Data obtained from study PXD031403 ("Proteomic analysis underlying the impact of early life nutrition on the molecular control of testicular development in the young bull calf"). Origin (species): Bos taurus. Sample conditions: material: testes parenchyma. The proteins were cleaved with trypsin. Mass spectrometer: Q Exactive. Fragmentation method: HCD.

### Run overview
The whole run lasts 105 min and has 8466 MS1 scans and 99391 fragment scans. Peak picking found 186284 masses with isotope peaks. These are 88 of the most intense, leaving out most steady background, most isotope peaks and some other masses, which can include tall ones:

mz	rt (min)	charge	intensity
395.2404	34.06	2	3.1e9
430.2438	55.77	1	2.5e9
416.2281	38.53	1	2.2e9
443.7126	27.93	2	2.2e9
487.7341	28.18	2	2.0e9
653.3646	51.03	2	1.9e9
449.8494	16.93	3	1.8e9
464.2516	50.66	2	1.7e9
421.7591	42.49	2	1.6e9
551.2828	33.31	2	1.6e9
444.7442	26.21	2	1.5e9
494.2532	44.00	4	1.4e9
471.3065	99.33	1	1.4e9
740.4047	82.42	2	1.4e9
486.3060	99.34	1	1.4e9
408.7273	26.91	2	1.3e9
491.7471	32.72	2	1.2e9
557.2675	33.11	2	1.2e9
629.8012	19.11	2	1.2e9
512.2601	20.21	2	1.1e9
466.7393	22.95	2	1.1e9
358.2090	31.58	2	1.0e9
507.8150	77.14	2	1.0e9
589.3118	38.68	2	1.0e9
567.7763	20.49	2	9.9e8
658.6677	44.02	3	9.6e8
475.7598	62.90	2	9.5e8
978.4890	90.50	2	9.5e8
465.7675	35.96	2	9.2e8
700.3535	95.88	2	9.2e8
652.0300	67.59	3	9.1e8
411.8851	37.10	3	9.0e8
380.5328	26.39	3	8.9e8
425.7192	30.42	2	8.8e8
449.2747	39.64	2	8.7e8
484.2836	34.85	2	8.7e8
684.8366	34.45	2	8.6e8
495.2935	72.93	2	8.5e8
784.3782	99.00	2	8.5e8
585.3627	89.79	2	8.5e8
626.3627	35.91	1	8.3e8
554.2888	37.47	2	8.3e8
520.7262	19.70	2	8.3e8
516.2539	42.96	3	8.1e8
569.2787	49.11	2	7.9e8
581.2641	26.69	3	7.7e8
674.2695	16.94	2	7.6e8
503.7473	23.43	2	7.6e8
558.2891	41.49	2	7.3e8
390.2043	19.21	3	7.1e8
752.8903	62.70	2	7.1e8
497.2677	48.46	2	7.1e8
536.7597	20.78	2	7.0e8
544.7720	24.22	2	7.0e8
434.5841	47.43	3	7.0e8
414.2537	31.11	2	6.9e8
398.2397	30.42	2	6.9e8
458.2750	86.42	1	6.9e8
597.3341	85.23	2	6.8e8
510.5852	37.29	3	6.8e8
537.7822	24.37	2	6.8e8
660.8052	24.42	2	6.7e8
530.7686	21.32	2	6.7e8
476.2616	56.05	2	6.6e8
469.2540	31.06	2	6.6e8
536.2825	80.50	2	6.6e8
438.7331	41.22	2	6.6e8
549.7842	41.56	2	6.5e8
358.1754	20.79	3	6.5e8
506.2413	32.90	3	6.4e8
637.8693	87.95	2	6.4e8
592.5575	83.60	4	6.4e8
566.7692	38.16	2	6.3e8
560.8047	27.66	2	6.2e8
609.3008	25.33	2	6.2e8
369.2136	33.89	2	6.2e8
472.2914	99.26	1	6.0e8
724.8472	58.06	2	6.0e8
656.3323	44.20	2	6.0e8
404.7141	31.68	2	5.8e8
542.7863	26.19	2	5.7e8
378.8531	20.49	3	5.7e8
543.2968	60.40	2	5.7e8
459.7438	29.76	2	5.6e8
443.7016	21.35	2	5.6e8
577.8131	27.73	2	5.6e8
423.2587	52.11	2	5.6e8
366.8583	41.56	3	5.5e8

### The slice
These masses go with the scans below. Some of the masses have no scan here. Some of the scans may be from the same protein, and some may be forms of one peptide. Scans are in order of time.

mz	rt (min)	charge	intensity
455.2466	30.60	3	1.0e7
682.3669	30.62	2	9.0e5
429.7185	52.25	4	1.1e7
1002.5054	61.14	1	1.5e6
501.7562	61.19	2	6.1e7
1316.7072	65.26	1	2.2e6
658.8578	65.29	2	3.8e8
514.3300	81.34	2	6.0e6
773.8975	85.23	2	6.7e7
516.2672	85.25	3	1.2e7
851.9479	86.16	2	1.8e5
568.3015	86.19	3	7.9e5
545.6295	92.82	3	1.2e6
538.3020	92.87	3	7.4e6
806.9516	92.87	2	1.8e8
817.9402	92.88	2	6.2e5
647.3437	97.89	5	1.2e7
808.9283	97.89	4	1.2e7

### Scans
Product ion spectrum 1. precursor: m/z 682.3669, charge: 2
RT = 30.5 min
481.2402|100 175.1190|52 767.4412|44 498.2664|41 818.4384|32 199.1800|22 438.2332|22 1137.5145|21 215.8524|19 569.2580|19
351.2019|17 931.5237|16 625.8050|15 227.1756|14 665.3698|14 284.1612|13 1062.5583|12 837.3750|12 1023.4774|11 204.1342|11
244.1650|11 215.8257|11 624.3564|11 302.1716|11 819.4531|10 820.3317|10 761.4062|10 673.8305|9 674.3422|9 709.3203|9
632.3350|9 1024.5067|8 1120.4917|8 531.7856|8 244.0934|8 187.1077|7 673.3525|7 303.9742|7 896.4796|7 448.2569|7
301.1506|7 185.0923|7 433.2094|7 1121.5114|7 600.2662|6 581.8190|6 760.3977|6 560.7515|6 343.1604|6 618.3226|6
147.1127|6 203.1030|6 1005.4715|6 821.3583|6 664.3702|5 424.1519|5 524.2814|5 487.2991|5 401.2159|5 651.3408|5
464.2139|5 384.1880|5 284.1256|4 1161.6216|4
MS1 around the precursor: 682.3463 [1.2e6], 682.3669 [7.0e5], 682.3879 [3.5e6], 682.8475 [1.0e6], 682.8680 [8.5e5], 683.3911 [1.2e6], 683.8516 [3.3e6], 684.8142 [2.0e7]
Suggested sequence: TTVMIGHHQLAR (confidence 0.99)
Source protein: Steroid 17-alpha-hydroxylase/17,20 lyase (CYP17A1, P05185)
Fragment ions: 175.1190 is y(1), 185.0923 is b(2)-H2O, 203.1030 is b(2), 284.1612 is b(3)-H2O, 302.1716 is b(3), 433.2094 is b(4), 487.2991 is y(4), 531.7856 is y(9)++, 624.3564 is y(5), 818.4384 is y(7), 931.5237 is y(8), 1062.5583 is y(9), 1161.6216 is y(10)

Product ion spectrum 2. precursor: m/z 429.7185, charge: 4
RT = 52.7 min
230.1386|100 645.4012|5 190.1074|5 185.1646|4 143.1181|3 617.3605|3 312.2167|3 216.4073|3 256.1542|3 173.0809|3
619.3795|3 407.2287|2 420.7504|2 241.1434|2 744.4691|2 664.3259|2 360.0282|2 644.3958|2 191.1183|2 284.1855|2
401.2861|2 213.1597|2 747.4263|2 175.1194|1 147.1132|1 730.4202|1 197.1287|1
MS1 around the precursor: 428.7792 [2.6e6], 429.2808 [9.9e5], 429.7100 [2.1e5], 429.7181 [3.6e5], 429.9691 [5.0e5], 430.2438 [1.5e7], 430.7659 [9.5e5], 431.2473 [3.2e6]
Suggested sequence: GIAFADHGAHWQLHR (confidence 0.60)
Source protein: Steroid 17-alpha-hydroxylase/17,20 lyase (CYP17A1, P05185), if the peptide is right
Fragment ions: 143.1181 is a(2), 175.1194 is y(1), 664.3259 is y(11)++

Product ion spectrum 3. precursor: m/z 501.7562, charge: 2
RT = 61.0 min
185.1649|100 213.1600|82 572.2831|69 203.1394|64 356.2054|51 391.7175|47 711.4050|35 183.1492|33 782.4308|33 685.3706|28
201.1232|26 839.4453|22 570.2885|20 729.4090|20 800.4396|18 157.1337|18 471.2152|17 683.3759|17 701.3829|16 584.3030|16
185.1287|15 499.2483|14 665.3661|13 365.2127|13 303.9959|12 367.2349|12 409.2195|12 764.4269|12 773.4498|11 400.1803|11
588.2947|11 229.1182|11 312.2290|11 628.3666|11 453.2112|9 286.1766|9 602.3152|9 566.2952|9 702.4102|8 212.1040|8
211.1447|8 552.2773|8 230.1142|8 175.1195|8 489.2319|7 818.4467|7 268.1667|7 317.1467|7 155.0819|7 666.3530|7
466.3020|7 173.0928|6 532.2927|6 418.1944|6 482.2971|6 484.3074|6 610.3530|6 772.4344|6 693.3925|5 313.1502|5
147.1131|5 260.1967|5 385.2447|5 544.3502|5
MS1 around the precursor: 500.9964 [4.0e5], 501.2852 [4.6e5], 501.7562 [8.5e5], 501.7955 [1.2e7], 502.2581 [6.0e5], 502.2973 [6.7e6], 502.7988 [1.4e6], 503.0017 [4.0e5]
Suggested sequence: YGPIYSFR (confidence 0.99)
Source protein: Steroid 17-alpha-hydroxylase/17,20 lyase (CYP17A1, P05185)
Fragment ions: 175.1195 is y(1), 391.7175 is y(6)++, 409.2195 is y(3), 572.2831 is y(4), 685.3706 is y(5), 764.4269 is y(6)-H2O, 782.4308 is y(6), 839.4453 is y(7)

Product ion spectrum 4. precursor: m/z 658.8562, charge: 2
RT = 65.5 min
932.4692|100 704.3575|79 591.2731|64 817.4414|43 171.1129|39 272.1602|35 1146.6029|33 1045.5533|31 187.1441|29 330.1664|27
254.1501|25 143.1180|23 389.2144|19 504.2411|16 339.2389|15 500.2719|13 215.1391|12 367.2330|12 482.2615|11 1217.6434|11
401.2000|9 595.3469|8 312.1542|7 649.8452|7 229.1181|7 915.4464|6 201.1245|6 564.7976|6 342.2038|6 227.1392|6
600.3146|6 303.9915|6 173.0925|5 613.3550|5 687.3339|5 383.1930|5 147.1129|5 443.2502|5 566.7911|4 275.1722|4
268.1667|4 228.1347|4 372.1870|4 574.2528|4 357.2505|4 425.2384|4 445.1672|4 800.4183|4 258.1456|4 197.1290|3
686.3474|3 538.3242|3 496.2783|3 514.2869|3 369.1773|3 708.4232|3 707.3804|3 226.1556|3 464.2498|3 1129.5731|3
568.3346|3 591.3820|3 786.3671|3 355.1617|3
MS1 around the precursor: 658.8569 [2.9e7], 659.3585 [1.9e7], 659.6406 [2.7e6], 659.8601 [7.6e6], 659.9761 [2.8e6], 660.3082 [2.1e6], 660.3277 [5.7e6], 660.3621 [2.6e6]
Suggested sequence: VATLDILSDNQK (confidence 0.99)
Source protein: Steroid 17-alpha-hydroxylase/17,20 lyase (CYP17A1, P05185)
Fragment ions: 143.1180 is a(2), 147.1129 is y(1), 171.1129 is b(2), 173.0925 is int. AT, 187.1441 is int. TL-CO, 197.1290 is int. TL-H2O, 201.1245 is int. LS, 215.1391 is int. TL, 229.1181 is int. LD, 254.1501 is b(3)-H2O, 258.1456 is y(2)-NH3, 272.1602 is b(3), 275.1722 is y(2), 312.1542 is int. TLD-H2O, 330.1664 is int. TLD, 342.2038 is int. LDI, 367.2330 is b(4)-H2O, 372.1870 is y(3)-NH3, 389.2144 is y(3), 401.2000 is int. ATLD, 443.2502 is int. TLDI, 445.1672 is int. SDNQ, 482.2615 is b(5)-H2O, 500.2719 is b(5), 504.2411 is y(4), 564.7976 is y(10)-H2O++, 574.2528 is y(5)-NH3, 591.2731 is y(5), 595.3469 is b(6)-H2O, 600.3146 is y(11)-H2O++, 613.3550 is b(6), 649.8452 is prec-H2O++, 686.3474 is y(6)-H2O, 687.3339 is y(6)-NH3, 704.3575 is y(6), 708.4232 is b(7)-H2O, 800.4183 is y(7)-NH3, 817.4414 is y(7), 915.4464 is y(8)-NH3, 932.4692 is y(8), 1045.5533 is y(9), 1129.5731 is y(10)-NH3, 1146.6029 is y(10), 1217.6434 is y(11)

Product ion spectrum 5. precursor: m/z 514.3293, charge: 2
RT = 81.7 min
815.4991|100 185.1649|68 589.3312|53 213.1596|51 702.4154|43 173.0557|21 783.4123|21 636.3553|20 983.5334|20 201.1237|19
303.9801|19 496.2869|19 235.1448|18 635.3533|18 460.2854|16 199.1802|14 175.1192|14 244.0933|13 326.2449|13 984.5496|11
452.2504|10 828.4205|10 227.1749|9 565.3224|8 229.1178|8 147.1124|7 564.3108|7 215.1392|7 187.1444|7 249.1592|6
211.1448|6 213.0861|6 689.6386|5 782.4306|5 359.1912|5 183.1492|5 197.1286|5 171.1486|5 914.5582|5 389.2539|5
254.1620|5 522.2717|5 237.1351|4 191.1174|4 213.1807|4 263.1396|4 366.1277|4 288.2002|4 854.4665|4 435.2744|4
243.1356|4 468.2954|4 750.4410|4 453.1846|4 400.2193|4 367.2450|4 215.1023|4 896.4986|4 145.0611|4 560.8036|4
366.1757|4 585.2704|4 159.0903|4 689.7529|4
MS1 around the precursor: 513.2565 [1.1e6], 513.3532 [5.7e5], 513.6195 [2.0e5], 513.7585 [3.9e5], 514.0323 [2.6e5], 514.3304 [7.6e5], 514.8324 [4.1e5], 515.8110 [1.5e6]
Suggested sequence: LVLLEATIR (confidence 0.99)
Source protein: Steroid 17-alpha-hydroxylase/17,20 lyase (CYP17A1, P05185)
Fragment ions: 175.1192 is y(1), 185.1649 is a(2), 187.1444 is int. TI-CO, 197.1286 is int. TI-H2O, 199.1802 is int. LL-CO, 213.1596 is b(2), 215.1392 is int. TI, 227.1749 is int. LL, 243.1356 is int. LE, 288.2002 is y(2), 326.2449 is b(3), 389.2539 is y(3), 460.2854 is y(4), 589.3312 is y(5), 702.4154 is y(6), 815.4991 is y(7), 914.5582 is y(8)

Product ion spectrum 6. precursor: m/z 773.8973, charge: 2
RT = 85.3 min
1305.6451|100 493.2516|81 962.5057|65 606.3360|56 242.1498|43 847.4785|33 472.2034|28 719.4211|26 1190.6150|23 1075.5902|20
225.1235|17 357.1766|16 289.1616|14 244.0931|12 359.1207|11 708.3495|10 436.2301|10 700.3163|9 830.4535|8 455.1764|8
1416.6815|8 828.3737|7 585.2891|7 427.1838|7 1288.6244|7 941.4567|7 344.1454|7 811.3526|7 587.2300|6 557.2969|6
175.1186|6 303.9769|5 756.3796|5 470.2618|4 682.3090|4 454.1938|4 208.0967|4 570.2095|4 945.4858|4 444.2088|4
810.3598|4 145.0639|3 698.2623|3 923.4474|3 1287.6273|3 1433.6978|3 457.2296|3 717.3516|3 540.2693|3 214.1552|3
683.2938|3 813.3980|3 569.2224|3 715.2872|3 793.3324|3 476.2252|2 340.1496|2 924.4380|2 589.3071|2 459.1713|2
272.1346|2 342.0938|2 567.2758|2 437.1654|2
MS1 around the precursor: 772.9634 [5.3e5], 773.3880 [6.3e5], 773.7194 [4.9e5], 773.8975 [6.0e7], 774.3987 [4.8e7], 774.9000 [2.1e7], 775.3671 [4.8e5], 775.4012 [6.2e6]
Suggested sequence: IQDDIDQIIGFNR (confidence 0.99)
Source protein: Steroid 17-alpha-hydroxylase/17,20 lyase (CYP17A1, P05185)
Fragment ions: 175.1186 is y(1), 214.1552 is a(2), 225.1235 is b(2)-NH3, 242.1498 is b(2), 244.0931 is int. QD, 272.1346 is y(2)-NH3, 289.1616 is y(2), 340.1496 is b(3)-NH3, 344.1454 is int. DDI, 357.1766 is b(3), 359.1207 is int. QDD, 436.2301 is y(3), 444.2088 is a(4), 454.1938 is b(4)-H2O, 455.1764 is b(4)-NH3, 459.1713 is int. DDID, 470.2618 is int. IDQI, 472.2034 is b(4), 476.2252 is y(4)-NH3, 493.2516 is y(4), 557.2969 is a(5), 567.2758 is b(5)-H2O, 585.2891 is b(5), 589.3071 is y(5)-NH3, 606.3360 is y(5), 682.3090 is b(6)-H2O, 683.2938 is b(6)-NH3, 700.3163 is b(6), 708.3495 is y(12)-H2O++, 717.3516 is y(12)++, 719.4211 is y(6), 810.3598 is b(7)-H2O, 811.3526 is b(7)-NH3, 828.3737 is b(7), 830.4535 is y(7)-NH3, 847.4785 is y(7), 923.4474 is b(8)-H2O, 924.4380 is b(8)-NH3, 941.4567 is b(8), 945.4858 is y(8)-NH3, 962.5057 is y(8), 1075.5902 is y(9), 1190.6150 is y(10), 1287.6273 is y(11)-H2O, 1288.6244 is y(11)-NH3, 1305.6451 is y(11), 1416.6815 is y(12)-NH3, 1433.6978 is y(12)

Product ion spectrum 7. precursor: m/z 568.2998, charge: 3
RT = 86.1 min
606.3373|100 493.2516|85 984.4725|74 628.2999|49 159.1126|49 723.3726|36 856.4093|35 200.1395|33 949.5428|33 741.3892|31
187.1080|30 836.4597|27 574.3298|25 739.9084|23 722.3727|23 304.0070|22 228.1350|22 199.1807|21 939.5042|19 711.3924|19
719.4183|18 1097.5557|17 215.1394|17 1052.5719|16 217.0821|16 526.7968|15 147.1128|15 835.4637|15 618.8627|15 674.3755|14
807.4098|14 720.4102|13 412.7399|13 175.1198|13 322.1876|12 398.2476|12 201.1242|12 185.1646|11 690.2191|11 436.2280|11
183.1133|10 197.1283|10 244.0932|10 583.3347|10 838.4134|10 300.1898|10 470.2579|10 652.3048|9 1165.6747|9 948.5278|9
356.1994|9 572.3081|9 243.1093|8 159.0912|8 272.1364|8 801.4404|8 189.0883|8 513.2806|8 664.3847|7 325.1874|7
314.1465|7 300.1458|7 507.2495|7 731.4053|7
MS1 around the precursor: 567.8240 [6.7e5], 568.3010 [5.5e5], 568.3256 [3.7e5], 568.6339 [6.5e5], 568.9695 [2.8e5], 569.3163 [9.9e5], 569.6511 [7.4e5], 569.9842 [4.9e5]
Compared with scan 6, the neutral mass is about 156.10 Da heavier. Recurring here: that scan's y(1), y(3), y(4), y(5) and y(6). Moved by the same mass: that scan's b(2) to 398.2476 (b(3) here), b(3) to 513.2806 (b(4) here), b(4) to 628.2999 (b(5) here), b(5) to 741.3892 (b(6) here), b(6) to 856.4093 (b(7) here).
Suggested sequence: RIQDDIDQIIGFNR (confidence 0.99)
Source protein: Steroid 17-alpha-hydroxylase/17,20 lyase (CYP17A1, P05185)
Fragment ions: 175.1198 is y(1), 244.0932 is int. QD, 272.1364 is y(2)-NH3, 398.2476 is b(3), 436.2280 is y(3), 470.2579 is int. IDQI, 493.2516 is y(4), 513.2806 is b(4), 606.3373 is y(5), 628.2999 is b(5), 719.4183 is y(6), 723.3726 is b(6)-H2O, 741.3892 is b(6), 838.4134 is b(7)-H2O, 856.4093 is b(7), 984.4725 is b(8), 1097.5557 is b(9)

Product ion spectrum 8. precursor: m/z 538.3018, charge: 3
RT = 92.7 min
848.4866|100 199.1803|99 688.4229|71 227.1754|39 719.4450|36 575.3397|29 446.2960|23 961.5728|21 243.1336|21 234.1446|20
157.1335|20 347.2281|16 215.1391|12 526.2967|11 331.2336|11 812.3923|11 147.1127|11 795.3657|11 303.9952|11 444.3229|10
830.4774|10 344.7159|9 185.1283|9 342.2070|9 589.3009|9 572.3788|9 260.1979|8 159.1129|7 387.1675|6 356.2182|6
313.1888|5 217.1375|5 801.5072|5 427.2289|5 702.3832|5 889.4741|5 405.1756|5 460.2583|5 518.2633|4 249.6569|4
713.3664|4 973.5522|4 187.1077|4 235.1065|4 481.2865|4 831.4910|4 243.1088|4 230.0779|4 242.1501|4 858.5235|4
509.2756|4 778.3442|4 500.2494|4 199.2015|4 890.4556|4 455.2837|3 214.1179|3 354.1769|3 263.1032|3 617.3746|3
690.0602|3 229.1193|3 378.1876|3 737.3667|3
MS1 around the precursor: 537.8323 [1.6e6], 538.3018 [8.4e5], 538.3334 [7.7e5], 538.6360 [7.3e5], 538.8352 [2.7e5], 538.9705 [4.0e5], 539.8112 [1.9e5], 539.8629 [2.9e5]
Suggested sequence: AIQNVNDGILEVLSK (confidence 0.99)
Source protein: Steroid 17-alpha-hydroxylase/17,20 lyase (CYP17A1, P05185)
Fragment ions: 147.1127 is y(1), 157.1335 is a(2), 185.1283 is b(2), 215.1391 is y(4)-NH3++, 234.1446 is y(2), 313.1888 is b(3), 344.7159 is y(6)++, 347.2281 is y(3), 427.2289 is b(4), 446.2960 is y(4), 455.2837 is int. ILEV, 509.2756 is b(5)-NH3, 526.2967 is b(5), 575.3397 is y(5), 688.4229 is y(6), 795.3657 is b(8)-NH3, 801.5072 is y(7), 812.3923 is b(8), 858.5235 is y(8), 973.5522 is y(9)
Further peaks fit a co-eluting peptide: LLEFQLALK (2+), giving 227.1754 is b(2), 260.1979 is y(2), 331.2336 is y(3), 356.2182 is b(3), 572.3788 is y(5), 719.4450 is y(6), 848.4866 is y(7), 961.5728 is y(8)

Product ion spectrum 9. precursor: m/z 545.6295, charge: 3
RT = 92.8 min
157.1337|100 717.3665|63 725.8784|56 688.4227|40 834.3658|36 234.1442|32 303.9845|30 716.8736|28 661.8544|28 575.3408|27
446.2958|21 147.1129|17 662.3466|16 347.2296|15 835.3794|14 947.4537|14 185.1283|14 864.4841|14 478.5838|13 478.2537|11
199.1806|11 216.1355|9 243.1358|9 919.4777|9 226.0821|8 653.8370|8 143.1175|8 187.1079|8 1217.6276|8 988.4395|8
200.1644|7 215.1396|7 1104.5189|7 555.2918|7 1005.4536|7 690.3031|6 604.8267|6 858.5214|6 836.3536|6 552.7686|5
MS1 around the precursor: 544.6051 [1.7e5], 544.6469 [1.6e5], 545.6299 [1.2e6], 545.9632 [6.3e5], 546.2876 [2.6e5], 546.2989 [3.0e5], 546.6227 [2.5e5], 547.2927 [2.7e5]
Against scan 8, the neutral mass is about 21.98 Da heavier. Shared peaks include scan 8's b(2), y(1), y(2), y(3), y(4), y(5), y(6) and y(8). Moved by the same mass: that scan's b(8) to 834.3658.
Suggested sequence: AIQNVNDGILEVLSK and a sodium ion in place of a proton (+21.982 Da), position not fixed by the fragments (confidence 0.90)
Source protein: Steroid 17-alpha-hydroxylase/17,20 lyase (CYP17A1, P05185)
Fragment ions: 147.1129 is y(1), 157.1337 is a(2), 185.1283 is b(2), 215.1396 is y(4)-NH3++, 216.1355 is y(2)-H2O, 234.1442 is y(2), 243.1358 is int. LE, 347.2296 is y(3), 446.2958 is y(4), 555.2918 is y(10)++, 575.3408 is y(5), 604.8267 is y(11)++, 661.8544 is y(12)++, 688.4227 is y(6), 716.8736 is y(13)-H2O++, 717.3665 is y(13)-NH3++, 725.8784 is y(13)++, 834.3658 is b(8), 858.5214 is y(8), 947.4537 is b(9)

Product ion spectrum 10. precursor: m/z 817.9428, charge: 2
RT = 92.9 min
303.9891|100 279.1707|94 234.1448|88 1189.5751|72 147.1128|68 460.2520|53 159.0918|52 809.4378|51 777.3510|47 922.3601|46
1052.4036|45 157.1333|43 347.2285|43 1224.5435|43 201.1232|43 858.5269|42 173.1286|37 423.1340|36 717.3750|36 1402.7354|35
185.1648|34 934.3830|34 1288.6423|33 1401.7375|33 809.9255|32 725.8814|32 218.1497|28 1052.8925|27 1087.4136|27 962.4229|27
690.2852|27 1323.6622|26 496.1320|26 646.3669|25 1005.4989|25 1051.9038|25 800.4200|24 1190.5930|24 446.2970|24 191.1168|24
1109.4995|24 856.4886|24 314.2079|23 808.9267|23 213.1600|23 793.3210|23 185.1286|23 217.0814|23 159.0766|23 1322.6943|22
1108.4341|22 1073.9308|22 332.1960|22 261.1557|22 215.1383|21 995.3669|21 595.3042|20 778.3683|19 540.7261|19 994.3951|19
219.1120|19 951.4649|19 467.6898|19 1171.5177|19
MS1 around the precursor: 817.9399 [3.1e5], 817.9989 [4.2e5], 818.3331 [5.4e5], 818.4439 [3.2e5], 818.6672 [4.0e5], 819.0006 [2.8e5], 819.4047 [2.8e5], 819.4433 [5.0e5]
The same neutral mass as scan 9, in a different charge state and at about the same time. Recurring here: that scan's b(2), y(1), y(2), y(3), y(4), y(8) and y(13)++.
Suggested sequence: AIQNVNDGILEVLSK, carrying a sodium ion in place of a proton (+21.982 Da) at an undetermined site (confidence 0.90)
Source protein: Steroid 17-alpha-hydroxylase/17,20 lyase (CYP17A1, P05185)
Fragment ions: 147.1128 is y(1), 157.1333 is a(2), 185.1286 is b(2), 234.1448 is y(2), 347.2285 is y(3), 446.2970 is y(4), 725.8814 is y(13)++, 777.3510 is b(7), 808.9267 is prec-H2O++, 858.5269 is y(8), 1189.5751 is b(11), 1288.6423 is b(12), 1322.6943 is y(12), 1401.7375 is b(13), 1402.7354 is b(13) M+1

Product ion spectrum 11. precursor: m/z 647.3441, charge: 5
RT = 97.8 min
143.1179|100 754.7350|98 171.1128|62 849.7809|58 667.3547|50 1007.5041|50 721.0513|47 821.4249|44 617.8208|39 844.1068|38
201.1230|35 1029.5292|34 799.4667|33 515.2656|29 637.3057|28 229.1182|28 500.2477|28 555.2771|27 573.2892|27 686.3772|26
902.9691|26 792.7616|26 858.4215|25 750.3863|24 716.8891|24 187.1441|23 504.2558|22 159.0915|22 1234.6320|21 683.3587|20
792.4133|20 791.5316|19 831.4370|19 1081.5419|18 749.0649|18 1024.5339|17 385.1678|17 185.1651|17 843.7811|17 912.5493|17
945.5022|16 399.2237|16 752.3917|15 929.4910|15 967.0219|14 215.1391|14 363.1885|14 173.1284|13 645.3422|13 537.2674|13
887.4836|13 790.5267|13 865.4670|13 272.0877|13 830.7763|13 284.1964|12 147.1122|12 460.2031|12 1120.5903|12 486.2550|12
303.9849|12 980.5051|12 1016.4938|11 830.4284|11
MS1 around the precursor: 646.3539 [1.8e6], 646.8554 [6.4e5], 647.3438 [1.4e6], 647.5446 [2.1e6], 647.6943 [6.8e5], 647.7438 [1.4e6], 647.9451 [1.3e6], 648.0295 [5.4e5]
Suggested sequence: AVIDSSIGDLTIDKGTDVVVNLWALHHSEK (confidence 0.99)
Source protein: Steroid 17-alpha-hydroxylase/17,20 lyase (CYP17A1, P05185)
Fragment ions: 143.1179 is a(2), 147.1122 is y(1), 159.0915 is Imm-W, 171.1128 is b(2), 173.1284 is int. SI-CO, 187.1441 is int. LT-CO, 201.1230 is int. SI, 215.1391 is int. LT, 229.1182 is int. ID, 284.1964 is b(3), 363.1885 is y(3), 399.2237 is b(4), 486.2550 is b(5), 500.2477 is y(4), 504.2558 is y(8)++, 555.2771 is b(6)-H2O, 573.2892 is b(6), 617.8208 is y(10)++, 637.3057 is y(5), 667.3547 is y(11)++, 683.3587 is y(18)+++, 686.3772 is b(7), 716.8891 is y(12)++, 721.0513 is y(19)+++, 750.3863 is y(6), 754.7350 is y(20)+++, 821.4249 is y(7), 830.4284 is a(9), 830.7763 is y(22)+++, 849.7809 is y(23)+++, 858.4215 is b(9), 865.4670 is y(15)-H2O++, 887.4836 is y(24)+++, 902.9691 is y(16)++, 945.5022 is y(26)+++, 967.0219 is y(17)++, 1007.5041 is y(8), 1024.5339 is y(18)++, 1029.5292 is b(29)+++, 1120.5903 is y(9), 1234.6320 is y(10)

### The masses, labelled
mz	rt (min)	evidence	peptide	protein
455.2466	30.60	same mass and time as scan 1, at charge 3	TTVMIGHHQLAR	CYP17A1
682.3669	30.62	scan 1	TTVMIGHHQLAR	CYP17A1
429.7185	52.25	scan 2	GIAFADHGAHWQLHR (uncertain)	CYP17A1, if the peptide is right
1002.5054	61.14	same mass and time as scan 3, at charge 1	YGPIYSFR	CYP17A1
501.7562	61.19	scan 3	YGPIYSFR	CYP17A1
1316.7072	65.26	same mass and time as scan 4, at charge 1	VATLDILSDNQK	CYP17A1
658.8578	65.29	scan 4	VATLDILSDNQK	CYP17A1
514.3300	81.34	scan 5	LVLLEATIR	CYP17A1
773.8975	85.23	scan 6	IQDDIDQIIGFNR	CYP17A1
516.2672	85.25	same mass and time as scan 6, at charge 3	IQDDIDQIIGFNR	CYP17A1
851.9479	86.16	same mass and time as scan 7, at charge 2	RIQDDIDQIIGFNR	CYP17A1
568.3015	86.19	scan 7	RIQDDIDQIIGFNR	CYP17A1
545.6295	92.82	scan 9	AIQNVNDGILEVLSK plus a sodium ion in place of a proton (+21.982 Da), site not determined	CYP17A1
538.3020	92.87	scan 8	AIQNVNDGILEVLSK	CYP17A1
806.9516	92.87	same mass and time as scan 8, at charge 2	AIQNVNDGILEVLSK	CYP17A1
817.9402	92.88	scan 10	AIQNVNDGILEVLSK + a sodium ion in place of a proton (+21.982 Da) (site open)	CYP17A1
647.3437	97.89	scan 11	AVIDSSIGDLTIDKGTDVVVNLWALHHSEK	CYP17A1
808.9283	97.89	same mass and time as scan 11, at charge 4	AVIDSSIGDLTIDKGTDVVVNLWALHHSEK	CYP17A1

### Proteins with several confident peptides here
- Scans 1, 3, 4, 5, 6, 7, 8, 9, 10 and 11: 8 peptides of Steroid 17-alpha-hydroxylase/17,20 lyase (CYP17A1, P05185). These scans cover residues 60-67, 72-83, 99-110, 197-211, 327-340, 350-358 and 375-404 of its 509 residues. Scan 2 may belong here too.